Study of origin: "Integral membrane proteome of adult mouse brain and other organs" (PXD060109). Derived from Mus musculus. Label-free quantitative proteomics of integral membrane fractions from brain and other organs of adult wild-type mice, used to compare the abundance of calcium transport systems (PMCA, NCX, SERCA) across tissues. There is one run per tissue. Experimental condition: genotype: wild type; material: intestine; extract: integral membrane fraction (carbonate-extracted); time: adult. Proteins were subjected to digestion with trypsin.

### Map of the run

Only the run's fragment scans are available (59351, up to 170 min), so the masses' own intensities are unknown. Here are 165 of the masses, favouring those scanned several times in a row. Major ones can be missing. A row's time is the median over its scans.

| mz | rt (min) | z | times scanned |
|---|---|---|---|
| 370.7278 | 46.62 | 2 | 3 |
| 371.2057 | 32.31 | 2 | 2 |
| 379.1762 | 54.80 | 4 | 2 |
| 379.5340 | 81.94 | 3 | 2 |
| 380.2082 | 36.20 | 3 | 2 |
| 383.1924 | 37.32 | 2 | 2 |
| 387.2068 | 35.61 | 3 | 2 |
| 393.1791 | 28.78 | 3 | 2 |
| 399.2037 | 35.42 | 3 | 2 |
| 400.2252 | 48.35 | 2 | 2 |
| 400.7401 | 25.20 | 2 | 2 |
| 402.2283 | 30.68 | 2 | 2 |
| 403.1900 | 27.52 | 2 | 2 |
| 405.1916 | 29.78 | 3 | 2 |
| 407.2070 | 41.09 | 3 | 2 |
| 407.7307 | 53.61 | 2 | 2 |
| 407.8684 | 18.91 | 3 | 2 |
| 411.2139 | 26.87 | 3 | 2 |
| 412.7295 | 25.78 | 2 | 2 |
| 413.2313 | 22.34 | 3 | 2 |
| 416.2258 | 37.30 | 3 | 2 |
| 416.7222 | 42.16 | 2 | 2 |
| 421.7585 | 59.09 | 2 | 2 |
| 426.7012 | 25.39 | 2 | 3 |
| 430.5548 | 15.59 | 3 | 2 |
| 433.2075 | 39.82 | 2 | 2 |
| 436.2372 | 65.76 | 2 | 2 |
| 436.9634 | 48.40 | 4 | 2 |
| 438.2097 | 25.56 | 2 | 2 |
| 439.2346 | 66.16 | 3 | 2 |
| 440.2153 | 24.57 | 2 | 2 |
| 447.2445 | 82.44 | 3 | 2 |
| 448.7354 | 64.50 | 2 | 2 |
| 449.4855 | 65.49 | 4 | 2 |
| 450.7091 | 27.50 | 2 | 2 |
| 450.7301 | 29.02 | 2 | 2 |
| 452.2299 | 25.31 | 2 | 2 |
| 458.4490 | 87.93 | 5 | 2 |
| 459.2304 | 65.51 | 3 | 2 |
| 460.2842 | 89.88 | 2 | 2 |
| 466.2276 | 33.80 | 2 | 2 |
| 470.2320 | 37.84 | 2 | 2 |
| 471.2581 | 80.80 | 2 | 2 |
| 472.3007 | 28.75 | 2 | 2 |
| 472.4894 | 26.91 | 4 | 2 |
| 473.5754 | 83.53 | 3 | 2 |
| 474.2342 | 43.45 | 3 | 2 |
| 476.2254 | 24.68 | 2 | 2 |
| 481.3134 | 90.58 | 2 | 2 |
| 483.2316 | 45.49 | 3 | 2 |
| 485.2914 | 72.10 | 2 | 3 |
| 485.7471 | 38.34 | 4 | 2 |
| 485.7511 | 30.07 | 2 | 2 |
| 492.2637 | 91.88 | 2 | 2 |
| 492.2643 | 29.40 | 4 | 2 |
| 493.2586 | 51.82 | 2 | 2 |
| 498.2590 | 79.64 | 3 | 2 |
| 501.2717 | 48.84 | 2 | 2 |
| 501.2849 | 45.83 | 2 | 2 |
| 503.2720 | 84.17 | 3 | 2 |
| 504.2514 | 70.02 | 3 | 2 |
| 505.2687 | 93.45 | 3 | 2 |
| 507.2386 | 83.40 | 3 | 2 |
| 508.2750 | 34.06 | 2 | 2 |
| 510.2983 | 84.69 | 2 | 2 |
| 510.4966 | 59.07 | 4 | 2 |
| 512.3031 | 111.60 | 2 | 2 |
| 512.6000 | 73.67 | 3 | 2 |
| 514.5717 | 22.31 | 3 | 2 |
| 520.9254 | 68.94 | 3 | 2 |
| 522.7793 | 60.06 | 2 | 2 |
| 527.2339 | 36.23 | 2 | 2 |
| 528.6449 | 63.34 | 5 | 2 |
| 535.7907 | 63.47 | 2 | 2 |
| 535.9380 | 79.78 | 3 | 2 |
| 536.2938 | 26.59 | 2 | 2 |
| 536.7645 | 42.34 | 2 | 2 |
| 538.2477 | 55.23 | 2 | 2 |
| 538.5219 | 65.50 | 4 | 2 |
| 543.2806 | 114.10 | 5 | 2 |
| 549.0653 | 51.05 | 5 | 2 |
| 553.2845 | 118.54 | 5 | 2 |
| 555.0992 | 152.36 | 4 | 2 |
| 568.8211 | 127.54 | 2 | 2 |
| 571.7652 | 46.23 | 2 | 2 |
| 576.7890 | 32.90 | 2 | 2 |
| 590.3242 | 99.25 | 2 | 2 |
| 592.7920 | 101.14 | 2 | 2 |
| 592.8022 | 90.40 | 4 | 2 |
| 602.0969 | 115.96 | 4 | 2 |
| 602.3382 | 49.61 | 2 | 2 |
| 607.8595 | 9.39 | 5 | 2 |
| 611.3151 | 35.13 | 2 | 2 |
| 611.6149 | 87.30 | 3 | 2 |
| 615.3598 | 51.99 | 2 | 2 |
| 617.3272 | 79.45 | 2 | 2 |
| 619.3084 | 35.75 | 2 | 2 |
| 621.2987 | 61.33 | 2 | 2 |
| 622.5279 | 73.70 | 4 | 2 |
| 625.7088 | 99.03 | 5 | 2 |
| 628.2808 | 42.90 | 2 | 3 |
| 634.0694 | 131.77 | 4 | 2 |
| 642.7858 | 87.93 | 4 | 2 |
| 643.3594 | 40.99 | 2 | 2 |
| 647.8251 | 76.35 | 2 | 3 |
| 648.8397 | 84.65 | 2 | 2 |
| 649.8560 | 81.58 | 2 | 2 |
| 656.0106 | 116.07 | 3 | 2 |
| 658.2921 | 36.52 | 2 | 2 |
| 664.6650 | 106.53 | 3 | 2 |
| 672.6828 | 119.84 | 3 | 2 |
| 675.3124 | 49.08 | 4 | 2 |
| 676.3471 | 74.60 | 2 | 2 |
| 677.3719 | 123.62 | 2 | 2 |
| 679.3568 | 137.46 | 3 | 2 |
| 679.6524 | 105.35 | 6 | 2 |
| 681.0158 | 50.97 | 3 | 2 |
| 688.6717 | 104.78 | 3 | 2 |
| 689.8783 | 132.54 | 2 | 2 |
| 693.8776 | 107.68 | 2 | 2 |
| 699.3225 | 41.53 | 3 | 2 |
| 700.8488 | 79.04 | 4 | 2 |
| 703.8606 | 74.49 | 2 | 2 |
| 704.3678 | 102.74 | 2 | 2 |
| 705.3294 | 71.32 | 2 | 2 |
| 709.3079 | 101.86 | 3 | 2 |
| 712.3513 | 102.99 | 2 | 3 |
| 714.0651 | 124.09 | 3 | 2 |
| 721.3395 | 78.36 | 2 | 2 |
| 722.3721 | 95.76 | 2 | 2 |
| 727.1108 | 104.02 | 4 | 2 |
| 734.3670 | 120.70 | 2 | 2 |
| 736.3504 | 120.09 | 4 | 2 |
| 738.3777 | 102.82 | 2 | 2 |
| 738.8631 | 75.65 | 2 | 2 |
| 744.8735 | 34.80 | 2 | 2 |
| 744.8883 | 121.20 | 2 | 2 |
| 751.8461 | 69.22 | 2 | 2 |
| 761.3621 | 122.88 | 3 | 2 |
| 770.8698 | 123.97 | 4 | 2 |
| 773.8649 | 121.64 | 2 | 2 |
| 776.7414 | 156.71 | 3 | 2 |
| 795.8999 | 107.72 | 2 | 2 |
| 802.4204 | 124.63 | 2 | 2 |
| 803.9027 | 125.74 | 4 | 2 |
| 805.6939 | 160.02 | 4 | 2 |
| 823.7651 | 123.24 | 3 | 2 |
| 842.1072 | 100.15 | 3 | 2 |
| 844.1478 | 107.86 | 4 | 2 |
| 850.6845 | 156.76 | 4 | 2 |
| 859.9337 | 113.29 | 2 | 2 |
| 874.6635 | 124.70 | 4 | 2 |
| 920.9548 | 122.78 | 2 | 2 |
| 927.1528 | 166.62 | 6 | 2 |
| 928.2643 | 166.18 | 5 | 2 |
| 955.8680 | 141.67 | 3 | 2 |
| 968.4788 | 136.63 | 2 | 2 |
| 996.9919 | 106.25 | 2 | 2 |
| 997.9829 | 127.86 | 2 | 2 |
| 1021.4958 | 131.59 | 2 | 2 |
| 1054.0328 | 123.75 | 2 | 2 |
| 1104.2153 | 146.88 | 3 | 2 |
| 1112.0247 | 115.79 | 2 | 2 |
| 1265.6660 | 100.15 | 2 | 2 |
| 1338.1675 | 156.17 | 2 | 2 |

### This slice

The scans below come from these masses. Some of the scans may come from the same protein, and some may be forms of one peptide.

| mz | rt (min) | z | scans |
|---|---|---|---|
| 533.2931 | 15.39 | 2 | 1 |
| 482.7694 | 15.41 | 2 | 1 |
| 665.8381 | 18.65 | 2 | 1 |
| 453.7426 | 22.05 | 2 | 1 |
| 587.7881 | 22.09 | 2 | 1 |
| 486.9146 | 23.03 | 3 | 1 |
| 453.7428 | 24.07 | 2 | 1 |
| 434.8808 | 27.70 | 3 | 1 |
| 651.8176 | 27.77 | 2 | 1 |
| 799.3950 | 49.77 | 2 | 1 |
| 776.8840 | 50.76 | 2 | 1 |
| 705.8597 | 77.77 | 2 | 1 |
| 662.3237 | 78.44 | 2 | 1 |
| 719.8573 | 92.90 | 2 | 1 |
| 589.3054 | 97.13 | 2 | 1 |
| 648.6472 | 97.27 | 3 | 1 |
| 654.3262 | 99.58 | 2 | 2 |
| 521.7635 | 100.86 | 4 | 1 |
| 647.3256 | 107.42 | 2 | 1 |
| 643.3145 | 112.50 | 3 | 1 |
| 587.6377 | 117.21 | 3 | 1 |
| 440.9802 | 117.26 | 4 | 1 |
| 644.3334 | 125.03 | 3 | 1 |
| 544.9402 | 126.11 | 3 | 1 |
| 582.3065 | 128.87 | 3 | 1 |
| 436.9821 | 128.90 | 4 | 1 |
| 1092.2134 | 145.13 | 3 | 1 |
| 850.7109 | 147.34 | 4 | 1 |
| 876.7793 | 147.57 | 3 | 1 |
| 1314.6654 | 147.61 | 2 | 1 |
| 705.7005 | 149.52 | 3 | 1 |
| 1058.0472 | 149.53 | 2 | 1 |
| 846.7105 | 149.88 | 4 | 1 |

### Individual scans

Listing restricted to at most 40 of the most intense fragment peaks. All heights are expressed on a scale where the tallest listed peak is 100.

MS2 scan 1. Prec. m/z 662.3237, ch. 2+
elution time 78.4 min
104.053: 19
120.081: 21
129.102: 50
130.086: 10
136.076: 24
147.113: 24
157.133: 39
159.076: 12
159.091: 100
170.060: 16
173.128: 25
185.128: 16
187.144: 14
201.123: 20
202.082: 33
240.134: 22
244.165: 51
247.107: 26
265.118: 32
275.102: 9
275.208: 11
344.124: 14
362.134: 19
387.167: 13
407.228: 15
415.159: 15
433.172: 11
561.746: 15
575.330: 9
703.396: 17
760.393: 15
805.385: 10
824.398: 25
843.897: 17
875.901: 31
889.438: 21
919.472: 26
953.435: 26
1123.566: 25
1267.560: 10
Ions assigned:
* 147.113 = y1
* 244.165 = y2
* 407.228 = y3
* 824.398 = y7
* 953.435 = y8
* 185.128 = b2
* 129.102 = y1-H2O
* 130.086 = y1-NH3
* 760.393 = y7-CH4SO
* 889.438 = y8-CH4SO
* 561.746 = y9-NH3^2+
* 157.133 = a2
* 387.167 = int(WEA)
* 104.053 = immonium M
* 136.076 = immonium Y
* 159.091 = immonium W
Sequence: ALWEAM(+15.99)QAYPK
P(correct): 99%
Protein: Sterol O-acyltransferase 2 (Soat2, O88908)

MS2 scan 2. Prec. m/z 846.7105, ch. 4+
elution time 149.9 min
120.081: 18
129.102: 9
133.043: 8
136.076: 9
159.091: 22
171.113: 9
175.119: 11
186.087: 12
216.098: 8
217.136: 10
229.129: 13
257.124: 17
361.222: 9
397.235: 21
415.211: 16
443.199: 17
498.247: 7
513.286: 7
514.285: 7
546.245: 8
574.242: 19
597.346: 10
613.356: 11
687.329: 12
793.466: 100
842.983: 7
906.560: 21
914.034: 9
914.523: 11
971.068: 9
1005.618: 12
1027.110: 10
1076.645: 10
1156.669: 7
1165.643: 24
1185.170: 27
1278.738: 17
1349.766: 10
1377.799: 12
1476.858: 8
Ions assigned:
* 175.119 = y1
* 361.222 = y3
* 597.346 = y5
* 793.466 = y7
* 397.235 = y7^2+
* 906.560 = y8
* 1005.618 = y9
* 1165.643 = y10
* 1278.738 = y11
* 1377.799 = y12
* 1476.858 = y13
* 842.983 = y15^2+
* 914.034 = y17^2+
* 1027.110 = y19^2+
* 1076.645 = y20^2+
* 1156.669 = y21^2+
* 1185.170 = y22^2+
* 186.087 = b3
* 257.124 = b4
* 443.199 = b5
* 574.242 = b6
* 687.329 = b7
* 229.129 = a4
* 415.211 = a5
* 546.245 = a6
* 171.113 = int(LG)
* 216.098 = int(GAS)
* 133.043 = immonium C(cam)
* 159.091 = immonium W
Sequence: AGGAWMLGASLGC(+57.02)VLLAAHAVVLC(+57.02)VLPVHVSVR
P(correct): 99%
Protein: Sterol O-acyltransferase 2 (Soat2, O88908)

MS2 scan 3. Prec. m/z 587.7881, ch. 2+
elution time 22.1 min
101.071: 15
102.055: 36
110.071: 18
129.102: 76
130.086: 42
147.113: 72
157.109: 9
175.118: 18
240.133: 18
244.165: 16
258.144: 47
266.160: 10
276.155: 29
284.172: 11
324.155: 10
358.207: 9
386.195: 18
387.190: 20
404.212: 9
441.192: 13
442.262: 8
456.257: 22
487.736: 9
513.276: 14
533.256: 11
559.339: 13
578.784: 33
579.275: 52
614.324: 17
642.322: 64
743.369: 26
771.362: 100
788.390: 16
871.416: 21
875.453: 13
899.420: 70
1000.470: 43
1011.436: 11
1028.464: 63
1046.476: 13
Ions assigned:
* 147.113 = y1
* 276.155 = y2
* 404.212 = y3
* 533.256 = y4
* 456.257 = b4
* 513.276 = b5
* 642.322 = b6
* 771.362 = b7
* 899.420 = b8
* 1028.464 = b9
* 129.102 = y1-H2O
* 130.086 = y1-NH3
* 258.144 = y2-H2O
* 387.190 = y3-NH3
* 871.416 = y8-H2O
* 1011.436 = b9-NH3
* 614.324 = a6
* 743.369 = a7
* 1000.470 = a9
* 578.784 = precursor-H2O^2+
* 579.275 = precursor-NH3^2+
* 101.071 = immonium Q
* 102.055 = immonium E
Sequence: REGLGEEQEK
P(correct): 99%
Protein: Sterol O-acyltransferase 2 (Soat2, O88908)

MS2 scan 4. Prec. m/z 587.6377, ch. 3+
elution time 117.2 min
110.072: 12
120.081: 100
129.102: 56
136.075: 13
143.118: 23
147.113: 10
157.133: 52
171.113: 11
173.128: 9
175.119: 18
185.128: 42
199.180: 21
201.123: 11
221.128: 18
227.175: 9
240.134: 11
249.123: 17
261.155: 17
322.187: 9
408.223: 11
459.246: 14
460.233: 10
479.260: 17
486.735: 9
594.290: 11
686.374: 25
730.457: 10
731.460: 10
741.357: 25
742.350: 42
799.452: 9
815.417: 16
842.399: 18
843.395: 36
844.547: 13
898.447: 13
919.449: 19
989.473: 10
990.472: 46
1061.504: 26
Ions assigned:
* 175.119 = y1
* 322.187 = y2
* 459.246 = y3
* 815.417 = y6
* 686.374 = b6
* 799.452 = b7
* 898.447 = y7-CH4SO
* 110.072 = immonium H
* 120.081 = immonium F
Sequence: KSLIDELM(+15.99)EVQHFR
P(correct): 90%
Protein: Sterol O-acyltransferase 2 (Soat2, O88908)

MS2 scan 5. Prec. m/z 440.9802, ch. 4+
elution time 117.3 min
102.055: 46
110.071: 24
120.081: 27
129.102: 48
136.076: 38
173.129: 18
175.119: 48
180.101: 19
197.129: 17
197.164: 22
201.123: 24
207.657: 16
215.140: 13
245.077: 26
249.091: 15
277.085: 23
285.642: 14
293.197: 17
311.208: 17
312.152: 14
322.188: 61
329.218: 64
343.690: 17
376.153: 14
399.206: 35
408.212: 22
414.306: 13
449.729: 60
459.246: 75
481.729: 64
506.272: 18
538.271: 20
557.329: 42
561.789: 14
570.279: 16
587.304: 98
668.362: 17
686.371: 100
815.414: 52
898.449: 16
Same neutral mass as scan 4, in a different charge state and at about the same time. The peaks in common include scan 4's b6, y1, y2, y3 and y6.
Ions assigned:
* 175.119 = y1
* 322.188 = y2
* 459.246 = y3
* 587.304 = y4
* 815.414 = y6
* 408.212 = y6^2+
* 481.729 = y7^2+
* 329.218 = b3
* 557.329 = b5
* 686.371 = b6
* 343.690 = b6^2+
* 538.271 = b9^2+
* 570.279 = y4-NH3
* 285.642 = y4-NH3^2+
* 399.206 = y6-H2O^2+
* 898.449 = y7-CH4SO
* 449.729 = y7-CH4SO^2+
* 311.208 = b3-H2O
* 668.362 = b6-H2O
* 173.129 = int(SL-CO)
* 201.123 = int(SL)
* 245.077 = int(DE)
* 249.091 = int(M(+15.99)E-CO)
* 277.085 = int(M(+15.99)E)
* 376.153 = int(M(+15.99)EV)
* 102.055 = immonium E
* 110.071 = immonium H
* 120.081 = immonium F
Sequence: KSLIDELM(+15.99)EVQHFR
P(correct): 99%
Protein: Sterol O-acyltransferase 2 (Soat2, O88908)

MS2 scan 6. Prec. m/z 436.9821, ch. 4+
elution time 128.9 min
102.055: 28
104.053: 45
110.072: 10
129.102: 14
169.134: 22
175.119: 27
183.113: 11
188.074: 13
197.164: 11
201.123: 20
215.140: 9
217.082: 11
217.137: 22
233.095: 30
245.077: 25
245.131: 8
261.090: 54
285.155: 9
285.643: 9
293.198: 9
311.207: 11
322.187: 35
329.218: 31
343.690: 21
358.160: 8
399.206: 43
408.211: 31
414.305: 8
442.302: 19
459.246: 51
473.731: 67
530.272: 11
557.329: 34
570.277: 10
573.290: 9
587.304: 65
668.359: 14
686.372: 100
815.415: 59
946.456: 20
Compared with scan 4, the neutral mass is about 15.99 Da lighter. Recurring here: scan 4's b6, y1, y2, y3 and y6.
Ions assigned:
* 175.119 = y1
* 322.187 = y2
* 459.246 = y3
* 587.304 = y4
* 815.415 = y6
* 408.211 = y6^2+
* 946.456 = y7
* 473.731 = y7^2+
* 329.218 = b3
* 442.302 = b4
* 557.329 = b5
* 686.372 = b6
* 343.690 = b6^2+
* 530.272 = b9^2+
* 570.277 = y4-NH3
* 285.643 = y4-NH3^2+
* 399.206 = y6-H2O^2+
* 311.207 = b3-H2O
* 668.359 = b6-H2O
* 414.305 = a4
* 183.113 = int(SL-H2O)
* 201.123 = int(SL)
* 217.082 = int(DE-CO)
* 217.137 = int(LM-CO)
* 233.095 = int(ME-CO)
* 245.077 = int(DE)
* 245.131 = int(LM)
* 261.090 = int(ME)
* 358.160 = int(IDE)
* 102.055 = immonium E
* 104.053 = immonium M
* 110.072 = immonium H
Sequence: KSLIDELMEVQHFR
P(correct): 99%
Protein: Sterol O-acyltransferase 2 (Soat2, O88908)

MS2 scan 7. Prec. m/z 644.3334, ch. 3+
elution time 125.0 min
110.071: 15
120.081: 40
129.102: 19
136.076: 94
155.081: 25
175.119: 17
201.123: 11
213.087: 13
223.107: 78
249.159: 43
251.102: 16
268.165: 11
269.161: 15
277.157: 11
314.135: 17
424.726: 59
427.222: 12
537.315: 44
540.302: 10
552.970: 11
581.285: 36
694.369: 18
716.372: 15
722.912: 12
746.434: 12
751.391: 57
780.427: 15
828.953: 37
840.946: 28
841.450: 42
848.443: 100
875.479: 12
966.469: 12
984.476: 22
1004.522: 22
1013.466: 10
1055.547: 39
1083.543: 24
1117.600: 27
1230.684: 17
Ions assigned:
* 175.119 = y1
* 581.285 = y4
* 694.369 = y5
* 751.391 = y6
* 848.443 = y7
* 424.726 = y7^2+
* 840.946 = y14^2+
* 251.102 = b2
* 984.476 = b8
* 1083.543 = b9
* 966.469 = b8-H2O
* 223.107 = a2
* 1055.547 = a9
* 155.081 = int(PG)
* 201.123 = int(TV)
* 268.165 = int(PGI)
* 120.081 = immonium F
* 136.076 = immonium Y
* 841.450 = y14^2+ iso1
Sequence: SYSFLRETVPGIFC(+57.02)VR
P(correct): 90%
Protein: Sterol O-acyltransferase 2 (Soat2, O88908)
Probably co-isolated: YLPDTLLLEEC(+57.02)GLLRK (3+), giving b2 277.157, y6 746.434, y7 875.479, y8 1004.522, y9 1117.600, y10 1230.684

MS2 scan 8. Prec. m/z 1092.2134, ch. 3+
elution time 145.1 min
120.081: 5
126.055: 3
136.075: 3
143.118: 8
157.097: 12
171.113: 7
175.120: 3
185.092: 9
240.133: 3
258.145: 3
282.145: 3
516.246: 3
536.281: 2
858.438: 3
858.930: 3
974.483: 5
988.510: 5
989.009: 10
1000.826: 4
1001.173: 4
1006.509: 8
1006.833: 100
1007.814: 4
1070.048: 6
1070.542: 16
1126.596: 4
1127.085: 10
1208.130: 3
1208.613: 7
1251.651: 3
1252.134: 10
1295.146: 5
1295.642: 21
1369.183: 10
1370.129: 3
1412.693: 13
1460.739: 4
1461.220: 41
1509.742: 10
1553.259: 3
Ions assigned:
* 175.120 = y1
* 536.281 = y4
* 858.438 = y13^2+
* 988.510 = y15^2+
* 1070.048 = y16^2+
* 1126.596 = y17^2+
* 1208.130 = y18^2+
* 1251.651 = y19^2+
* 1295.146 = y20^2+
* 1460.739 = y23^2+
* 1006.509 = y24^3+
* 171.113 = b2
* 258.145 = b3
* 240.133 = b3-H2O
* 143.118 = a2
* 120.081 = immonium F
* 136.075 = immonium Y
* 989.009 = y15^2+ iso1
Sequence: GISPPSFSSYLYFLFC(+57.02)PTLIYRETYPR
P(correct): 90%
Protein: Sterol O-acyltransferase 2 (Soat2, O88908)

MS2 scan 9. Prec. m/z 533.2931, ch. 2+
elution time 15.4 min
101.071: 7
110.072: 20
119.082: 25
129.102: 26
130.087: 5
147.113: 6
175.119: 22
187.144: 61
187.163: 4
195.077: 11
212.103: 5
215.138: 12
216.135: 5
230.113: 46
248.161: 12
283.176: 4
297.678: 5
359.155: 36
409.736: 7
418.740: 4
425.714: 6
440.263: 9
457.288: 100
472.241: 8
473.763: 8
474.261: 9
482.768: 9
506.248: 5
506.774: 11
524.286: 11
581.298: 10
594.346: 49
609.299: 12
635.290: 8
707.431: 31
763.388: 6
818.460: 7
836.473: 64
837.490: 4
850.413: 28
Ions assigned:
* 175.119 = y1
* 457.288 = y4
* 594.346 = y5
* 297.678 = y5^2+
* 707.431 = y6
* 836.473 = y7
* 418.740 = y7^2+
* 482.768 = y8^2+
* 230.113 = b2
* 359.155 = b3
* 472.241 = b4
* 609.299 = b5
* 440.263 = y4-NH3
* 818.460 = y7-H2O
* 409.736 = y7-H2O^2+
* 473.763 = y8-H2O^2+
* 474.261 = y8-NH3^2+
* 212.103 = b2-H2O
* 524.286 = precursor-H2O^2+
* 283.176 = int(PGK)
* 101.071 = immonium Q
* 110.072 = immonium H
Sequence: TQELHPGKR
P(correct): 99%
Protein: Sterol O-acyltransferase 2 (Soat2, O88908)

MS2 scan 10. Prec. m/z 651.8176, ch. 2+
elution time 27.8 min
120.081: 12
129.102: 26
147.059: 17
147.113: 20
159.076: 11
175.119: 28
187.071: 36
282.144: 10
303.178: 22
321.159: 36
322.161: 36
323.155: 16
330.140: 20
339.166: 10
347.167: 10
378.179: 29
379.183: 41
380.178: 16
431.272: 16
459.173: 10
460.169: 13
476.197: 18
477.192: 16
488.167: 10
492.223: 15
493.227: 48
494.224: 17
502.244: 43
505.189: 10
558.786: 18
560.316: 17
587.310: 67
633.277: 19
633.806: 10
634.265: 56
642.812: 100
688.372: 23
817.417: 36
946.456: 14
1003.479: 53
Ions assigned:
* 175.119 = y1
* 303.178 = y3
* 431.272 = y4
* 560.316 = y5
* 688.372 = y6
* 817.417 = y7
* 946.456 = y8
* 1003.479 = y9
* 502.244 = y9^2+
* 558.786 = y10^2+
* 187.071 = b2
* 282.144 = b3-H2O
* 339.166 = b4-H2O
* 492.223 = b9-NH3^2+
* 159.076 = a2
* 642.812 = precursor-H2O^2+
Sequence: EGLGEEQEKGAR
P(correct): 99%
Protein: Sterol O-acyltransferase 2 (Soat2, O88908)

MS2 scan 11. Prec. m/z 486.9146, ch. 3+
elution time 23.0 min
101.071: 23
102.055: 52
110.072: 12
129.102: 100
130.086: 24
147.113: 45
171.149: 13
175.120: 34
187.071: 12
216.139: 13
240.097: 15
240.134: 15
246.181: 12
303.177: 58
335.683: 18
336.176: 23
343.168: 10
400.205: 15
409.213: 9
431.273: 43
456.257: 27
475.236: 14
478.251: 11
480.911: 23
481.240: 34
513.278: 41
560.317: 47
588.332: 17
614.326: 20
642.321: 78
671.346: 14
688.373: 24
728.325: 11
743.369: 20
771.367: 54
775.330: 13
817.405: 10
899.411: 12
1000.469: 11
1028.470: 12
Relative to scan 10, the neutral mass is about 156.10 Da heavier. Shared peaks include scan 10's y1, y3, y4, y5, y6 and y7. Moved by the same mass: scan 10's b2 to 343.168 (b3 here).
Ions assigned:
* 175.120 = y1
* 303.177 = y3
* 431.273 = y4
* 216.139 = y4^2+
* 560.317 = y5
* 688.373 = y6
* 817.405 = y7
* 409.213 = y7^2+
* 343.168 = b3
* 456.257 = b4
* 513.278 = b5
* 642.321 = b6
* 771.367 = b7
* 899.411 = b8
* 1028.470 = b9
* 671.346 = y6-NH3
* 335.683 = y6-H2O^2+
* 336.176 = y6-NH3^2+
* 400.205 = y7-H2O^2+
* 614.326 = a6
* 743.369 = a7
* 1000.469 = a9
* 480.911 = precursor-H2O^3+
* 481.240 = precursor-NH3^3+
* 187.071 = int(EG)
* 101.071 = immonium Q
* 102.055 = immonium E
Sequence: REGLGEEQEKGAR
P(correct): 99%
Protein: Sterol O-acyltransferase 2 (Soat2, O88908)

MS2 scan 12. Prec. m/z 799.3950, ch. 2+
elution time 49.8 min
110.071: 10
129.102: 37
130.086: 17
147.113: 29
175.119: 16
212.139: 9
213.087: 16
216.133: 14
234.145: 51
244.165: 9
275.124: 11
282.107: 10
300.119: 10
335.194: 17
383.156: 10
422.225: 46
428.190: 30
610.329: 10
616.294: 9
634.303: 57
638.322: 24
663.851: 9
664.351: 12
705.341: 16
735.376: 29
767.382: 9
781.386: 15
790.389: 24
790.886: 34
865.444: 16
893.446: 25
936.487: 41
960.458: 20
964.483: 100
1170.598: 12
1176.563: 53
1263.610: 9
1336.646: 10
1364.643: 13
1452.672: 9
Ions assigned:
* 147.113 = y1
* 234.145 = y2
* 335.194 = y3
* 422.225 = y4
* 634.303 = y6
* 705.341 = y7
* 960.458 = y10
* 1170.598 = y12
* 663.851 = y13^2+
* 428.190 = b3
* 638.322 = b5
* 735.376 = b6
* 893.446 = b8
* 964.483 = b9
* 1176.563 = b11
* 1364.643 = b13
* 129.102 = y1-H2O
* 130.086 = y1-NH3
* 216.133 = y2-H2O
* 616.294 = y6-H2O
* 610.329 = a5
* 936.487 = a9
* 1336.646 = a13
* 790.389 = precursor-H2O^2+
* 790.886 = precursor-NH3^2+
* 213.087 = int(PD)
* 282.107 = int(PDS-H2O)
* 300.119 = int(PDS)
* 664.351 = y13^2+ iso1
Sequence: (+27.99)-QDRPLPSAAPDSTSK
P(correct): 90%
Protein: Sterol O-acyltransferase 2 (Soat2, O88908)

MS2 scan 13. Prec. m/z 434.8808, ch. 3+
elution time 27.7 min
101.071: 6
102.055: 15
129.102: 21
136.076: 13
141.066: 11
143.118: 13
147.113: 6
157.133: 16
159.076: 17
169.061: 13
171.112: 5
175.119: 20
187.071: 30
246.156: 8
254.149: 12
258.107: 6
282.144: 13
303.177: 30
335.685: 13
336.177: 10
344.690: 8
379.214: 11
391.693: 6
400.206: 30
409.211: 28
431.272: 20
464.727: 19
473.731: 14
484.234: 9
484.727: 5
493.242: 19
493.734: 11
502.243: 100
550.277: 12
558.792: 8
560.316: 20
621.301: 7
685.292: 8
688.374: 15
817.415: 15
Same neutral mass as scan 10, in a different charge state and at about the same time. Recurring here: that scan's b2, y1, y3, y4, y5, y6, y7 and y9^2+.
Ions assigned:
* 175.119 = y1
* 246.156 = y2
* 303.177 = y3
* 431.272 = y4
* 560.316 = y5
* 688.374 = y6
* 344.690 = y6^2+
* 817.415 = y7
* 409.211 = y7^2+
* 473.731 = y8^2+
* 502.243 = y9^2+
* 187.071 = b2
* 335.685 = y6-H2O^2+
* 336.177 = y6-NH3^2+
* 400.206 = y7-H2O^2+
* 464.727 = y8-H2O^2+
* 493.242 = y9-H2O^2+
* 493.734 = y9-NH3^2+
* 550.277 = y10-NH3^2+
* 169.061 = b2-H2O
* 282.144 = b3-H2O
* 102.055 = a1
* 159.076 = a2
* 143.118 = int(GL-CO)
* 171.112 = int(GL)
* 258.107 = int(EQ)
* 101.071 = immonium Q
Sequence: EGLGEEQEKGAR
P(correct): 99%
Protein: Sterol O-acyltransferase 2 (Soat2, O88908)

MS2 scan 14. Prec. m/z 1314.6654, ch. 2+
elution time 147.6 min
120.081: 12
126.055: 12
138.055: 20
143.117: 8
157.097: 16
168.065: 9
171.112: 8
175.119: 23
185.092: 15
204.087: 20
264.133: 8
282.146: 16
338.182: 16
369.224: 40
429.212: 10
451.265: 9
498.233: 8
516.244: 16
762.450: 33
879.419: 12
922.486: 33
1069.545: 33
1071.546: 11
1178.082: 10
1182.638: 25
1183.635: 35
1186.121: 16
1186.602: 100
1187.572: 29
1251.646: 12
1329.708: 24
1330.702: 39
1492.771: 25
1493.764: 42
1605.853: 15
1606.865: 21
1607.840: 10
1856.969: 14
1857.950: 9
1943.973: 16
Ions assigned:
* 175.119 = y1
* 338.182 = y2
* 451.265 = y3
* 762.450 = y6
* 922.486 = y7
* 1069.545 = y8
* 1182.638 = y9
* 1329.708 = y10
* 1492.771 = y11
* 1605.853 = y12
* 171.112 = b2
* 143.117 = a2
* 264.133 = int(SPP-H2O)
* 282.146 = int(SPP)
* 429.212 = int(PPSF)
* 516.244 = int(PPSFS)
* 120.081 = immonium F
* 1183.635 = y9 iso1
* 1330.702 = y10 iso1
* 1493.764 = y11 iso1
* 1606.865 = y12 iso1
Sequence: GISPPSFSSYLYFLFC(+57.02)PTLIYR
P(correct): 99%
Protein: Sterol O-acyltransferase 2 (Soat2, O88908)

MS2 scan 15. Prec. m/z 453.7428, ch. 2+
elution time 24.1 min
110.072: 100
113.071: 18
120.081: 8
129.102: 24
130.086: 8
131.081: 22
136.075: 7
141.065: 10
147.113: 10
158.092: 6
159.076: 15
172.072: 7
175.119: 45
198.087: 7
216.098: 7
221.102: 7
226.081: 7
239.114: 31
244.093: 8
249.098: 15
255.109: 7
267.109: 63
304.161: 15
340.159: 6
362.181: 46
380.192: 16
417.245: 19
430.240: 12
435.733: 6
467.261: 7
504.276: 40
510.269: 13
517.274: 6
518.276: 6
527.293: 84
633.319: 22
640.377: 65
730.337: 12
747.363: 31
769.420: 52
Ions assigned:
* 175.119 = y1
* 430.240 = y4
* 527.293 = y5
* 640.377 = y6
* 769.420 = y7
* 267.109 = b2
* 380.192 = b3
* 158.092 = y1-NH3
* 510.269 = y5-NH3
* 249.098 = b2-H2O
* 362.181 = b3-H2O
* 239.114 = a2
* 131.081 = int(AS-CO)
* 141.065 = int(AS-H2O)
* 159.076 = int(AS)
* 110.072 = immonium H
Sequence: HELPPASR
P(correct): 99%
Protein: Sterol O-acyltransferase 2 (Soat2, O88908)

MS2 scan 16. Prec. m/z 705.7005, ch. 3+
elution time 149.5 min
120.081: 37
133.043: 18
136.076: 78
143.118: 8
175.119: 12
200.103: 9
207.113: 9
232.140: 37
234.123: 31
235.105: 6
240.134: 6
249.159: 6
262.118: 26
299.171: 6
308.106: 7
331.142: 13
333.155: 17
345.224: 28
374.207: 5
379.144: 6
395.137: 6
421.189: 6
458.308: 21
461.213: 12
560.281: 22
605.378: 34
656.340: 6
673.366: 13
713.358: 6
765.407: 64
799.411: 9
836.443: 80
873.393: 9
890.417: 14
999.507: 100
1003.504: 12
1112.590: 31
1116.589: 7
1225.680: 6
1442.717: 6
Ions assigned:
* 175.119 = y1
* 232.140 = y2
* 345.224 = y3
* 458.308 = y4
* 605.378 = y5
* 765.407 = y6
* 836.443 = y7
* 999.507 = y8
* 1112.590 = y9
* 1225.680 = y10
* 1442.717 = y12
* 262.118 = b2
* 333.155 = b3
* 461.213 = b4
* 560.281 = b5
* 673.366 = b6
* 890.417 = b8
* 1003.504 = b9
* 1116.589 = b10
* 656.340 = b6-NH3
* 713.358 = b7-NH3
* 873.393 = b8-NH3
* 234.123 = a2
* 200.103 = int(AQ)
* 207.113 = int(YA-CO)
* 235.105 = int(YA)
* 299.171 = int(AQV)
* 308.106 = int(C(+57.02)F)
* 331.142 = int(LGC(+57.02))
* 379.144 = int(AC(+57.02)F)
* 395.137 = int(YAC(+57.02))
* 421.189 = int(C(+57.02)FI)
* 120.081 = immonium F
* 133.043 = immonium C(cam)
* 136.076 = immonium Y
Sequence: NFAQVLGC(+57.02)LLYAC(+57.02)FILGR
P(correct): 99%
Protein: Sterol O-acyltransferase 2 (Soat2, O88908)

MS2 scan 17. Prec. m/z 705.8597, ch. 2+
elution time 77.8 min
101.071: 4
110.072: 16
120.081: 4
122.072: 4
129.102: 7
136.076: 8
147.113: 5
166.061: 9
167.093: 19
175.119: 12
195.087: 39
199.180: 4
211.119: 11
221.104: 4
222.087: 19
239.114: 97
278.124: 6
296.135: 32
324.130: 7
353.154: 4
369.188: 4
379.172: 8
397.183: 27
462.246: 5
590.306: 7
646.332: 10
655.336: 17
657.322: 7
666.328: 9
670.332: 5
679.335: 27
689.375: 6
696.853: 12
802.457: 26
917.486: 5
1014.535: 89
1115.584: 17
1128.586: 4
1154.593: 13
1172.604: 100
Ions assigned:
* 175.119 = y1
* 462.246 = y3
* 590.306 = y4
* 689.375 = y5
* 802.457 = y6
* 917.486 = y7
* 1014.535 = y8
* 1115.584 = y9
* 1172.604 = y10
* 655.336 = y11^2+
* 239.114 = b2
* 296.135 = b3
* 397.183 = b4
* 1154.593 = y10-H2O
* 646.332 = y11-H2O^2+
* 221.104 = b2-H2O
* 278.124 = b3-H2O
* 379.172 = b4-H2O
* 211.119 = a2
* 369.188 = a4
* 696.853 = precursor-H2O^2+
* 167.093 = int(HG-CO)
* 195.087 = int(HG)
* 101.071 = immonium Q
* 110.072 = immonium H
Sequence: THGTPDLVQWTR
P(correct): 99%
Protein: Sterol O-acyltransferase 2 (Soat2, O88908)

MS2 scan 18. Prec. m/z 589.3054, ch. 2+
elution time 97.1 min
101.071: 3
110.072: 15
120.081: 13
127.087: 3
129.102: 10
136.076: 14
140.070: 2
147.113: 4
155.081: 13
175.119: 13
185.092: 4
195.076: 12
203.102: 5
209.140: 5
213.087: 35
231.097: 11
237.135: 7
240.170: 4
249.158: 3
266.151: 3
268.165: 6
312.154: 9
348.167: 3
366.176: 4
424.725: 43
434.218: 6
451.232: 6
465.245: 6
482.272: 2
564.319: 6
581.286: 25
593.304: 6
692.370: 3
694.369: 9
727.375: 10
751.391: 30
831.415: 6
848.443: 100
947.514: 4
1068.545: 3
Relative to scan 7, this peptide measures about 753.38 Da lighter. Shared peaks include that scan's y1, y4, y5, y6, y7 and y7^2+. Shifted by that mass: scan 7's b8 to 231.097 (b2 here).
Ions assigned:
* 175.119 = y1
* 434.218 = y3
* 581.286 = y4
* 694.369 = y5
* 751.391 = y6
* 848.443 = y7
* 424.725 = y7^2+
* 947.514 = y8
* 231.097 = b2
* 831.415 = y7-NH3
* 213.087 = b2-H2O
* 312.154 = b3-H2O
* 203.102 = a2
* 127.087 = int(PG-CO)
* 155.081 = int(PG)
* 268.165 = int(PGI)
* 120.081 = immonium F
Sequence: ETVPGIFC(+57.02)VR
P(correct): 99%
Protein: Sterol O-acyltransferase 2 (Soat2, O88908)

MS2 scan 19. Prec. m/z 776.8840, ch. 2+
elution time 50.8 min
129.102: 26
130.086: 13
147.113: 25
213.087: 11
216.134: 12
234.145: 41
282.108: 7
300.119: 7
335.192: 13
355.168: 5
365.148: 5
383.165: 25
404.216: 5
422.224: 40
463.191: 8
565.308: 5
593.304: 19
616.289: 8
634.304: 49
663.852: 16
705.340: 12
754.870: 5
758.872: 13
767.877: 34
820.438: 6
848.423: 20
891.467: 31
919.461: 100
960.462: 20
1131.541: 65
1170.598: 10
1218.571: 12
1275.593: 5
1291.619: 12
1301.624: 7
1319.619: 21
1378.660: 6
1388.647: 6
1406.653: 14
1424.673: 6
Compared with scan 12, the neutral mass is about 45.02 Da lighter. The peaks in common include that scan's y2, y3, y4, y6, y7, y10, y12 and y13^2+. Moved by the same mass: scan 12's b3 to 383.165, b5 to 593.304, b8 to 848.423, b9 to 919.461, b11 to 1131.541.
Ions assigned:
* 147.113 = y1
* 234.145 = y2
* 335.192 = y3
* 422.224 = y4
* 634.304 = y6
* 705.340 = y7
* 960.462 = y10
* 1170.598 = y12
* 663.852 = y13^2+
* 383.165 = b3
* 593.304 = b5
* 848.423 = b8
* 919.461 = b9
* 1131.541 = b11
* 1218.571 = b12
* 1319.619 = b13
* 1406.653 = b14
* 129.102 = y1-H2O
* 130.086 = y1-NH3
* 216.134 = y2-H2O
* 404.216 = y4-H2O
* 616.289 = y6-H2O
* 463.191 = b4-NH3
* 1388.647 = b14-H2O
* 355.168 = a3
* 565.308 = a5
* 891.467 = a9
* 1291.619 = a13
* 1378.660 = a14
* 767.877 = precursor-H2O^2+
* 213.087 = int(PD)
* 282.108 = int(PDS-H2O)
* 300.119 = int(PDS)
Sequence: (-17.03)-QDRPLPSAAPDSTSK
P(correct): 99%
Protein: Sterol O-acyltransferase 2 (Soat2, O88908)

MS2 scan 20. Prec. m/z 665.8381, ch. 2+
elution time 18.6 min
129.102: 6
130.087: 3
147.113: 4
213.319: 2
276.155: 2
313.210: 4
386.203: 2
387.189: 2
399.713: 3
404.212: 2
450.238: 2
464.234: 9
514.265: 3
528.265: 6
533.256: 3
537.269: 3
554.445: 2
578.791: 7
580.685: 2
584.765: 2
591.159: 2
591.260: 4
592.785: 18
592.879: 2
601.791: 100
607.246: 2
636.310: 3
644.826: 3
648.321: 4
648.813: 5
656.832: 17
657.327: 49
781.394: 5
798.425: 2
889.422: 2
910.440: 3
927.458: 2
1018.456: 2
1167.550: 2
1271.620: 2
Against scan 3, this peptide measures about 156.10 Da heavier. Recurring here: that scan's y1, y2, y3 and y4. Moved by the same mass: that scan's b6 to 798.425 (b7 here), b7 to 927.458 (b8 here).
Ions assigned:
* 147.113 = y1
* 276.155 = y2
* 404.212 = y3
* 533.256 = y4
* 889.422 = y8
* 1018.456 = y9
* 313.210 = b2
* 798.425 = b7
* 399.713 = b7^2+
* 927.458 = b8
* 464.234 = b8^2+
* 528.265 = b9^2+
* 592.785 = b10^2+
* 129.102 = y1-H2O
* 130.087 = y1-NH3
* 386.203 = y3-H2O
* 387.189 = y3-NH3
* 781.394 = b7-NH3
* 910.440 = b8-NH3
* 656.832 = precursor-H2O^2+
* 657.327 = precursor-NH3^2+
Sequence: RREGLGEEQEK
P(correct): 99%
Protein: Sterol O-acyltransferase 2 (Soat2, O88908)

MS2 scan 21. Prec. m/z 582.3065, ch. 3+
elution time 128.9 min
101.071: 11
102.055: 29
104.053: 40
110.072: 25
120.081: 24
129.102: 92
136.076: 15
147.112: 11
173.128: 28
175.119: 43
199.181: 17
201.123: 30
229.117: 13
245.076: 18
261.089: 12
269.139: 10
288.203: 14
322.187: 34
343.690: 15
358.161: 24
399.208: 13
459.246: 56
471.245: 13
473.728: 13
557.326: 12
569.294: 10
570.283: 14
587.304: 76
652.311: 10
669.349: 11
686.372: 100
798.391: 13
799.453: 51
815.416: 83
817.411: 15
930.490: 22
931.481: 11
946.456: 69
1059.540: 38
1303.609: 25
The same neutral mass as scan 6, at another charge and at about the same time. The peaks in common include scan 6's b6^2+, y1, y2, y3, y4, y6, y7 and y7^2+.
Ions assigned:
* 175.119 = y1
* 322.187 = y2
* 459.246 = y3
* 587.304 = y4
* 815.416 = y6
* 946.456 = y7
* 473.728 = y7^2+
* 1303.609 = y10
* 652.311 = y10^2+
* 557.326 = b5
* 686.372 = b6
* 343.690 = b6^2+
* 799.453 = b7
* 930.490 = b8
* 1059.540 = b9
* 569.294 = y4-H2O
* 570.283 = y4-NH3
* 798.391 = y6-NH3
* 399.208 = y6-H2O^2+
* 669.349 = b6-NH3
* 173.128 = int(SL-CO)
* 201.123 = int(SL)
* 229.117 = int(ID)
* 245.076 = int(DE)
* 261.089 = int(ME)
* 358.161 = int(IDE)
* 471.245 = int(LIDE)
* 101.071 = immonium Q
* 102.055 = immonium E
* 104.053 = immonium M
* 110.072 = immonium H
* 120.081 = immonium F
Sequence: KSLIDELMEVQHFR
P(correct): 99%
Protein: Sterol O-acyltransferase 2 (Soat2, O88908)

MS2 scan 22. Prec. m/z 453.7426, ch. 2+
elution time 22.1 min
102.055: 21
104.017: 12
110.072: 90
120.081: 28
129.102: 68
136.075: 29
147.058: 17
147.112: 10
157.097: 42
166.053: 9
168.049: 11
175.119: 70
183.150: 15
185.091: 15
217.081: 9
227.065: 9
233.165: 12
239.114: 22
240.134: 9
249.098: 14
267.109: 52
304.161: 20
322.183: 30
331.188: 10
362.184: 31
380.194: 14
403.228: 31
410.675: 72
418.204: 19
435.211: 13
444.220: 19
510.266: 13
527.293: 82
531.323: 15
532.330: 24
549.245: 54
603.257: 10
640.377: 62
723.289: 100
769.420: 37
The same precursor as scan 15, but 2 min earlier. Shared peaks include that scan's b2, b3, y1, y5, y6 and y7.
Ions assigned:
* 175.119 = y1
* 527.293 = y5
* 640.377 = y6
* 769.420 = y7
* 267.109 = b2
* 380.194 = b3
* 510.266 = y5-NH3
* 249.098 = b2-H2O
* 362.184 = b3-H2O
* 239.114 = a2
* 102.055 = immonium E
* 110.072 = immonium H
Sequence: HELPPASR
P(correct): 98%
Protein: Sterol O-acyltransferase 2 (Soat2, O88908)

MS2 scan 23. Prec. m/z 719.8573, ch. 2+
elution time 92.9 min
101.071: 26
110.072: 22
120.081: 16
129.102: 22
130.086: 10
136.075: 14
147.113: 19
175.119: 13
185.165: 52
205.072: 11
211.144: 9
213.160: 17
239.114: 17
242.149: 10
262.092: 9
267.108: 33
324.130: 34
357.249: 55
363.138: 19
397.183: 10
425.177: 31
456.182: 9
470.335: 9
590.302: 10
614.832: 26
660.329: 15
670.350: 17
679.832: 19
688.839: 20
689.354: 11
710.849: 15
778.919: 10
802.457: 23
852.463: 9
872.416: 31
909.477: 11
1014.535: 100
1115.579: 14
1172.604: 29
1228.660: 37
Relative to scan 17, this peptide measures about 28.00 Da heavier. The peaks in common include that scan's y1, y4, y6, y8, y9 and y10. Shifted by that mass: scan 17's b2 to 267.108, b3 to 324.130, b4 to 425.177.
Ions assigned:
* 175.119 = y1
* 590.302 = y4
* 802.457 = y6
* 1014.535 = y8
* 1115.579 = y9
* 1172.604 = y10
* 267.108 = b2
* 324.130 = b3
* 425.177 = b4
* 239.114 = a2
* 397.183 = a4
* 710.849 = precursor-H2O^2+
* 101.071 = immonium Q
* 110.072 = immonium H
Sequence: (+27.99)-THGTPDLVQWTR
P(correct): 80%
Runners-up: T(+27.99)HGTPDLVQWTR [10%]
Protein: Sterol O-acyltransferase 2 (Soat2, O88908)

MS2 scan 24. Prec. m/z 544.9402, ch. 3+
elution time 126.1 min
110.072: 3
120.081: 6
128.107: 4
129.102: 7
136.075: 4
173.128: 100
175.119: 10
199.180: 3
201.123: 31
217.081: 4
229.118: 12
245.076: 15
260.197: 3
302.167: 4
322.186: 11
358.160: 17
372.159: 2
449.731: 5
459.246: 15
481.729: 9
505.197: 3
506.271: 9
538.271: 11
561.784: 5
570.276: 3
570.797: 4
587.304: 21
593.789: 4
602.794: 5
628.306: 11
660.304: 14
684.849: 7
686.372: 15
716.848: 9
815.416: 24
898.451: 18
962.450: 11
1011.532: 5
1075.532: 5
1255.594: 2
Relative to scan 4, this peptide measures about 128.09 Da lighter. The peaks in common include scan 4's y1, y2, y3 and y6.
Ions assigned:
* 175.119 = y1
* 322.186 = y2
* 459.246 = y3
* 587.304 = y4
* 686.372 = y5
* 815.416 = y6
* 962.450 = y7
* 481.729 = y7^2+
* 1075.532 = y8
* 538.271 = y8^2+
* 602.794 = y9^2+
* 660.304 = y10^2+
* 716.848 = y11^2+
* 201.123 = b2
* 570.276 = y4-NH3
* 898.451 = y7-CH4SO
* 449.731 = y7-CH4SO^2+
* 1011.532 = y8-CH4SO
* 506.271 = y8-CH4SO^2+
* 570.797 = y9-CH4SO^2+
* 593.789 = y9-H2O^2+
* 628.306 = y10-CH4SO^2+
* 684.849 = y11-CH4SO^2+
* 173.128 = a2
* 217.081 = int(DE-CO)
* 229.118 = int(ID)
* 245.076 = int(DE)
* 358.160 = int(IDE)
* 505.197 = int(DELM(+15.99))
* 110.072 = immonium H
* 120.081 = immonium F
Sequence: SLIDELM(+15.99)EVQHFR
P(correct): 99%
Protein: Sterol O-acyltransferase 2 (Soat2, O88908)

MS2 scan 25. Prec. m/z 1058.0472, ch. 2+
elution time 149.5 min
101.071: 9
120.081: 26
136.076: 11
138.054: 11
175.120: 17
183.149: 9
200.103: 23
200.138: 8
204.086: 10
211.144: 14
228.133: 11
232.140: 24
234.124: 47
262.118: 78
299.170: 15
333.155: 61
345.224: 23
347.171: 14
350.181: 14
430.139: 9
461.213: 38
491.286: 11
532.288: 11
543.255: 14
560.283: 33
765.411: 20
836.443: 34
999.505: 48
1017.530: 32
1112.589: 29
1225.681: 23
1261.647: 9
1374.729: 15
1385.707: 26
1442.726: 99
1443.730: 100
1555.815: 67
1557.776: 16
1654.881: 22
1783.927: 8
Same neutral mass as scan 16, in a different charge state and at about the same time. Shared peaks include scan 16's y2, y3, y6, y7, y8, y9, y10 and y12.
Ions assigned:
* 175.120 = y1
* 232.140 = y2
* 345.224 = y3
* 765.411 = y6
* 836.443 = y7
* 999.505 = y8
* 1112.589 = y9
* 1225.681 = y10
* 1385.707 = y11
* 1442.726 = y12
* 1555.815 = y13
* 1654.881 = y14
* 262.118 = b2
* 333.155 = b3
* 461.213 = b4
* 560.283 = b5
* 543.255 = b5-NH3
* 1261.647 = b11-H2O
* 234.124 = a2
* 532.288 = a5
* 200.103 = int(AQ)
* 200.138 = int(QV-CO)
* 228.133 = int(QV)
* 299.170 = int(AQV)
* 347.171 = int(FAQ)
* 101.071 = immonium Q
* 120.081 = immonium F
* 136.076 = immonium Y
* 1443.730 = y12 iso1
Sequence: NFAQVLGC(+57.02)LLYAC(+57.02)FILGR
P(correct): 99%
Protein: Sterol O-acyltransferase 2 (Soat2, O88908)

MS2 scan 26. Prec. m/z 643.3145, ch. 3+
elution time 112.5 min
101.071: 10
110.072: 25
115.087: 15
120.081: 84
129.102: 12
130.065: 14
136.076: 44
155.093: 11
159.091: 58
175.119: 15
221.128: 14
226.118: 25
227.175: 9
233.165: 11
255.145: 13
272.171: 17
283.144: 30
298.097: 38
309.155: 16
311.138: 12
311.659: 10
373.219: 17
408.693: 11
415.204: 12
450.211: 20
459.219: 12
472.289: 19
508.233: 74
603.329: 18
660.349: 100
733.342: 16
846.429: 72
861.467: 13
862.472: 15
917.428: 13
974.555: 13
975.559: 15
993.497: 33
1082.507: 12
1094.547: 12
Ions assigned:
* 175.119 = y1
* 272.171 = y2
* 373.219 = y3
* 472.289 = y4
* 603.329 = y5
* 660.349 = y6
* 846.429 = y7
* 993.497 = y8
* 1094.547 = y9
* 298.097 = b2
* 508.233 = b4
* 733.342 = b6
* 1082.507 = b9
* 255.145 = y2-NH3
* 415.204 = y7-NH3^2+
* 408.693 = b7-H2O^2+
* 917.428 = b8-H2O
* 459.219 = b8-H2O^2+
* 226.118 = int(PQ)
* 101.071 = immonium Q
* 110.072 = immonium H
* 120.081 = immonium F
* 159.091 = immonium W
Sequence: HC(+57.02)PLPQTTFWGMVTPR
P(correct): 99%
Protein: Sterol O-acyltransferase 2 (Soat2, O88908)

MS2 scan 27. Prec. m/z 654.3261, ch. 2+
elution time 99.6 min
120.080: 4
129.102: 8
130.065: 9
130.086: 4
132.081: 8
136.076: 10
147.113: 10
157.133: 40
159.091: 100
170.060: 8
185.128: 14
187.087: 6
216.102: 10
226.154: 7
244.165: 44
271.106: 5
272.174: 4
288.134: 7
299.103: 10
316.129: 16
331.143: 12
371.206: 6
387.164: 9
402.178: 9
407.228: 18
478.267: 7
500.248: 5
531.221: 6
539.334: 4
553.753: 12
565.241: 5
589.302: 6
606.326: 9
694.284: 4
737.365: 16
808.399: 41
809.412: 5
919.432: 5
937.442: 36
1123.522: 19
Against scan 1, this peptide measures about 16.00 Da lighter. Shared peaks include that scan's b2, y1, y2 and y3. Moved by the same mass: scan 1's y7 to 808.399, y8 to 937.442.
Ions assigned:
* 147.113 = y1
* 244.165 = y2
* 407.228 = y3
* 478.267 = y4
* 606.326 = y5
* 737.365 = y6
* 808.399 = y7
* 937.442 = y8
* 1123.522 = y9
* 185.128 = b2
* 371.206 = b3
* 500.248 = b4
* 129.102 = y1-H2O
* 130.086 = y1-NH3
* 226.154 = y2-H2O
* 589.302 = y5-NH3
* 919.432 = y8-H2O
* 553.753 = y9-NH3^2+
* 157.133 = a2
* 288.134 = int(WE-CO)
* 316.129 = int(WE)
* 331.143 = int(AMQ)
* 387.164 = int(WEA)
* 402.178 = int(AMQA)
* 136.076 = immonium Y
* 159.091 = immonium W
Sequence: ALWEAMQAYPK
P(correct): 99%
Protein: Sterol O-acyltransferase 2 (Soat2, O88908)

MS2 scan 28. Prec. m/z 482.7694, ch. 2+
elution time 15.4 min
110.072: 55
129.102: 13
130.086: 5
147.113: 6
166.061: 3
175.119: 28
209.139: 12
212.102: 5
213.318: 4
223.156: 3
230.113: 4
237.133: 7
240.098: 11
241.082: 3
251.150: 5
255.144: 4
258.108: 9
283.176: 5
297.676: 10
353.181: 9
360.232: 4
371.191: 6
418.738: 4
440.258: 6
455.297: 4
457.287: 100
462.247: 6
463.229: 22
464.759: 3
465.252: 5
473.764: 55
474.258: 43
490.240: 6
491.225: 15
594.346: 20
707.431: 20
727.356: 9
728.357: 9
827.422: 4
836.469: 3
Relative to scan 9, the neutral mass is about 101.05 Da lighter. Recurring here: that scan's y1, y4, y5, y5^2+, y6, y7 and y7^2+. Moved by the same mass: scan 9's b3 to 258.108 (b2 here), b4 to 371.191 (b3 here).
Ions assigned:
* 175.119 = y1
* 360.232 = y3
* 457.287 = y4
* 594.346 = y5
* 297.676 = y5^2+
* 707.431 = y6
* 836.469 = y7
* 418.738 = y7^2+
* 258.108 = b2
* 371.191 = b3
* 440.258 = y4-NH3
* 240.098 = b2-H2O
* 241.082 = b2-NH3
* 353.181 = b3-H2O
* 490.240 = b4-H2O
* 491.225 = b4-NH3
* 230.113 = a2
* 473.764 = precursor-H2O^2+
* 474.258 = precursor-NH3^2+
* 223.156 = int(LH-CO)
* 251.150 = int(LH)
* 283.176 = int(PGK)
* 110.072 = immonium H
Sequence: QELHPGKR
P(correct): 99%
Protein: Sterol O-acyltransferase 2 (Soat2, O88908)

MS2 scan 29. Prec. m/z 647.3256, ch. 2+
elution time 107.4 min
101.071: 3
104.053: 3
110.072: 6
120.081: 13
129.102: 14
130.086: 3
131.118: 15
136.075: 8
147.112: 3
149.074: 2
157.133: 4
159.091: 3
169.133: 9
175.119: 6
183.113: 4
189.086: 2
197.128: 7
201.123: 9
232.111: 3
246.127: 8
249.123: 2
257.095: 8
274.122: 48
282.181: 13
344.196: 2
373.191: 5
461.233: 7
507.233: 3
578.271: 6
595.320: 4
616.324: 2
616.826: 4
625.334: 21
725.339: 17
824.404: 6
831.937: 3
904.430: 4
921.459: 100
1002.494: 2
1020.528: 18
Ions assigned:
* 175.119 = y1
* 507.233 = y4
* 578.271 = y5
* 725.339 = y6
* 824.404 = y7
* 921.459 = y8
* 461.233 = y8^2+
* 1020.528 = y9
* 274.122 = b2
* 373.191 = b3
* 904.430 = y8-NH3
* 246.127 = a2
* 169.133 = int(VP-CO)
* 197.128 = int(VP)
* 344.196 = int(PVF)
* 104.053 = immonium M
* 120.081 = immonium F
Sequence: LC(+57.02)VPVFANMSR
P(correct): 99%
Protein: Sterol O-acyltransferase 2 (Soat2, O88908)

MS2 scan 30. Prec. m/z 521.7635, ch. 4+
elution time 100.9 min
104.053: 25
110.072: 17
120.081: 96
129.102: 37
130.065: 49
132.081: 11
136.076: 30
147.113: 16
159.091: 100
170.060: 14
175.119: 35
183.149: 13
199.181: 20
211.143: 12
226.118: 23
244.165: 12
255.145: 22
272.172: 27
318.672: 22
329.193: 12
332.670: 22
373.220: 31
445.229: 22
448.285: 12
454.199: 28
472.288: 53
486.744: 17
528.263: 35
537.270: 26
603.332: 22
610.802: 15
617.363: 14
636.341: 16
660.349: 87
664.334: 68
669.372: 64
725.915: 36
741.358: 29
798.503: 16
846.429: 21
Relative to scan 26, this peptide measures about 156.10 Da heavier. Shared peaks include scan 26's y1, y2, y3, y4, y5, y6 and y7. Moved by the same mass: that scan's b2 to 454.199 (b3 here), b4 to 664.334 (b5 here).
Ions assigned:
* 175.119 = y1
* 272.172 = y2
* 373.220 = y3
* 472.288 = y4
* 603.332 = y5
* 660.349 = y6
* 846.429 = y7
* 454.199 = b3
* 664.334 = b5
* 332.670 = b5^2+
* 445.229 = b7^2+
* 741.358 = b12^2+
* 255.145 = y2-NH3
* 486.744 = b8-H2O^2+
* 537.270 = b9-H2O^2+
* 610.802 = b10-H2O^2+
* 636.341 = a5
* 183.149 = int(PL-CO)
* 211.143 = int(PL)
* 226.118 = int(PQ)
* 104.053 = immonium M
* 110.072 = immonium H
* 120.081 = immonium F
* 159.091 = immonium W
Sequence: RHC(+57.02)PLPQTTFWGMVTPR
P(correct): 99%
Protein: Sterol O-acyltransferase 2 (Soat2, O88908)

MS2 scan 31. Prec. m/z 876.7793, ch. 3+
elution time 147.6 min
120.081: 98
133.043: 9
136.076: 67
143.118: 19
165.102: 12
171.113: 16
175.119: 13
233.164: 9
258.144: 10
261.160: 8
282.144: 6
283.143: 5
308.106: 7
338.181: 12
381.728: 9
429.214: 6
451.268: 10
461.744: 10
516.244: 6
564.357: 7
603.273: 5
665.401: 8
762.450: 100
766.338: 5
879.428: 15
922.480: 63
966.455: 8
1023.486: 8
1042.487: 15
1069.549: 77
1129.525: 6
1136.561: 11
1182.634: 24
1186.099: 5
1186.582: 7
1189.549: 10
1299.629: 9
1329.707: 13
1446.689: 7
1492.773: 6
Same neutral mass as scan 14, in a different charge state and at about the same time. Shared peaks include that scan's y2, y3, y6, y7, y8, y9, y10 and y11.
Ions assigned:
* 175.119 = y1
* 338.181 = y2
* 451.268 = y3
* 564.357 = y4
* 665.401 = y5
* 762.450 = y6
* 381.728 = y6^2+
* 922.480 = y7
* 461.744 = y7^2+
* 1069.549 = y8
* 1182.634 = y9
* 1329.707 = y10
* 1492.773 = y11
* 1186.099 = y19^2+
* 171.113 = b2
* 258.144 = b3
* 1023.486 = b10
* 1136.561 = b11
* 1299.629 = b12
* 1446.689 = b13
* 143.118 = a2
* 233.164 = int(FL-CO)
* 261.160 = int(FL)
* 282.144 = int(SPP)
* 308.106 = int(FC(+57.02))
* 429.214 = int(PPSF)
* 516.244 = int(PPSFS)
* 603.273 = int(PPSFSS)
* 120.081 = immonium F
* 133.043 = immonium C(cam)
* 136.076 = immonium Y
Sequence: GISPPSFSSYLYFLFC(+57.02)PTLIYR
P(correct): 99%
Protein: Sterol O-acyltransferase 2 (Soat2, O88908)

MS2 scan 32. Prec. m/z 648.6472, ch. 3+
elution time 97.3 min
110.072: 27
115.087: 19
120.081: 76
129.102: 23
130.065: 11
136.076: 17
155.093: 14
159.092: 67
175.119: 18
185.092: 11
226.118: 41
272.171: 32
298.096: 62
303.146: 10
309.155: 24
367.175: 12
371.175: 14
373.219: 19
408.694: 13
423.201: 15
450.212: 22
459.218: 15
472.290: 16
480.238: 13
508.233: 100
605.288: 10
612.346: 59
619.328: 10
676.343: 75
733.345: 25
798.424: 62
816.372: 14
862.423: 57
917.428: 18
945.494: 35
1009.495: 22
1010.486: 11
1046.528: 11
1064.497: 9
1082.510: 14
Against scan 26, this peptide measures about 16.00 Da heavier. Shared peaks include scan 26's b2, b4, b6, b9, y1, y2, y3 and y4. Shifted by that mass: scan 26's y5 to 619.328, y6 to 676.343, y7 to 862.423, y8 to 1009.495.
Ions assigned:
* 175.119 = y1
* 272.171 = y2
* 373.219 = y3
* 472.290 = y4
* 619.328 = y5
* 676.343 = y6
* 862.423 = y7
* 1009.495 = y8
* 298.096 = b2
* 508.233 = b4
* 605.288 = b5
* 303.146 = b5^2+
* 733.345 = b6
* 367.175 = b6^2+
* 1082.510 = b9
* 612.346 = y6-CH4SO
* 798.424 = y7-CH4SO
* 423.201 = y7-NH3^2+
* 945.494 = y8-CH4SO
* 408.694 = b7-H2O^2+
* 917.428 = b8-H2O
* 459.218 = b8-H2O^2+
* 1064.497 = b9-H2O
* 480.238 = a4
* 226.118 = int(PQ)
* 371.175 = int(C(+57.02)PL)
* 110.072 = immonium H
* 120.081 = immonium F
* 159.092 = immonium W
Sequence: HC(+57.02)PLPQTTFWGM(+15.99)VTPR
P(correct): 99%
Protein: Sterol O-acyltransferase 2 (Soat2, O88908)

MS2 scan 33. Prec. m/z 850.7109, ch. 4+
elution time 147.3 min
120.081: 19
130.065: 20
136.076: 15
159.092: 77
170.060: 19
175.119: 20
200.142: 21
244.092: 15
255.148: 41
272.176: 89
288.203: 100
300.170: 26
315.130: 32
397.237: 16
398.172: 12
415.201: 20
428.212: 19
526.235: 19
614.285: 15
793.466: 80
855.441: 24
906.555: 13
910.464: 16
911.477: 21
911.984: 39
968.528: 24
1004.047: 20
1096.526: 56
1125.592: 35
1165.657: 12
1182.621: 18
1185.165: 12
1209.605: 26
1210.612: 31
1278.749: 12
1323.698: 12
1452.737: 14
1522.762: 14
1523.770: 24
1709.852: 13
Relative to scan 2, this peptide measures about 16.00 Da heavier. The peaks in common include that scan's y1, y7, y7^2+, y8, y10, y11 and y22^2+.
Ions assigned:
* 175.119 = y1
* 793.466 = y7
* 397.237 = y7^2+
* 906.555 = y8
* 1165.657 = y10
* 1278.749 = y11
* 1185.165 = y22^2+
* 159.092 = immonium W
Sequence: AGGAWM(+15.99)LGASLGC(+57.02)VLLAAHAVVLC(+57.02)VLPVHVSVR
P(correct): 60%
Runners-up: other [40%]
Protein: Sterol O-acyltransferase 2 (Soat2, O88908), if the peptide is right
Probably co-isolated: WLDQAILSVAEILGETYKDDIR (3+), giving y2 288.203, b2 300.170, b3 415.201, y7 910.464, y9 1096.526, y10 1209.605

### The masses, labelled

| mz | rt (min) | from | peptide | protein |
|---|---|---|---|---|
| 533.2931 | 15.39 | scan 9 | TQELHPGKR | Soat2 |
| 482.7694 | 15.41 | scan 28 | QELHPGKR | Soat2 |
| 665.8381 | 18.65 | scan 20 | RREGLGEEQEK | Soat2 |
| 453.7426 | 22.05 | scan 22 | HELPPASR | Soat2 |
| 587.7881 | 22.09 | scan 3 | REGLGEEQEK | Soat2 |
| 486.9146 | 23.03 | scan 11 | REGLGEEQEKGAR | Soat2 |
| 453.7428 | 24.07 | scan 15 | HELPPASR | Soat2 |
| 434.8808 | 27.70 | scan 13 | EGLGEEQEKGAR | Soat2 |
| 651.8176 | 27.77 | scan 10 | EGLGEEQEKGAR | Soat2 |
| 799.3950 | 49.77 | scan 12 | (+27.99)-QDRPLPSAAPDSTSK | Soat2 |
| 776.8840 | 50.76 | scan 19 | (-17.03)-QDRPLPSAAPDSTSK | Soat2 |
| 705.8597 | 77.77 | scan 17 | THGTPDLVQWTR | Soat2 |
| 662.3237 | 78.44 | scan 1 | ALWEAM(+15.99)QAYPK | Soat2 |
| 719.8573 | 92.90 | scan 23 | (+27.99)-THGTPDLVQWTR (site uncertain) | Soat2 |
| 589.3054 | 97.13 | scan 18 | ETVPGIFC(+57.02)VR | Soat2 |
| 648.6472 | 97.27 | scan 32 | HC(+57.02)PLPQTTFWGM(+15.99)VTPR | Soat2 |
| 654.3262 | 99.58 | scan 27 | ALWEAMQAYPK | Soat2 |
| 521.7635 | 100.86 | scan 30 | RHC(+57.02)PLPQTTFWGMVTPR | Soat2 |
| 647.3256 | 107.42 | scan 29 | LC(+57.02)VPVFANMSR | Soat2 |
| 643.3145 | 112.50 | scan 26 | HC(+57.02)PLPQTTFWGMVTPR | Soat2 |
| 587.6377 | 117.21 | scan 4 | KSLIDELM(+15.99)EVQHFR | Soat2 |
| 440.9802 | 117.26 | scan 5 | KSLIDELM(+15.99)EVQHFR | Soat2 |
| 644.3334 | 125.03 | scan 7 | SYSFLRETVPGIFC(+57.02)VR | Soat2 |
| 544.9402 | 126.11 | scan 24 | SLIDELM(+15.99)EVQHFR | Soat2 |
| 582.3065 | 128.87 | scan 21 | KSLIDELMEVQHFR | Soat2 |
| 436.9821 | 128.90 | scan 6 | KSLIDELMEVQHFR | Soat2 |
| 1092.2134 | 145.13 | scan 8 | GISPPSFSSYLYFLFC(+57.02)PTLIYRETYPR | Soat2 |
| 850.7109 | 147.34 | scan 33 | AGGAWM(+15.99)LGASLGC(+57.02)VLLAAHAVVLC(+57.02)VLPVHVSVR (uncertain) | Soat2, if the peptide is right |
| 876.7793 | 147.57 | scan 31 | GISPPSFSSYLYFLFC(+57.02)PTLIYR | Soat2 |
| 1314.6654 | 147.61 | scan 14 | GISPPSFSSYLYFLFC(+57.02)PTLIYR | Soat2 |
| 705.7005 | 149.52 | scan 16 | NFAQVLGC(+57.02)LLYAC(+57.02)FILGR | Soat2 |
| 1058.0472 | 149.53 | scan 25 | NFAQVLGC(+57.02)LLYAC(+57.02)FILGR | Soat2 |
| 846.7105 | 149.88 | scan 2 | AGGAWMLGASLGC(+57.02)VLLAAHAVVLC(+57.02)VLPVHVSVR | Soat2 |

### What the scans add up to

- Scans 1, 2, 3, 4, 5, 6, 7, 8, 9, 10, 11, 12, 13, 14, 15, 16, 17, 18, 19, 20, 21, 22, 23, 24, 25, 26, 27, 28, 29, 30, 31 and 32: 21 peptides of Sterol O-acyltransferase 2 (Soat2, O88908). These scans cover residues 10-23, 31-42, 66-100, 107-120, 192-232, 246-261, 265-291, 303-331 and 503-519 of its 525 residues. Scan 33 may belong here too.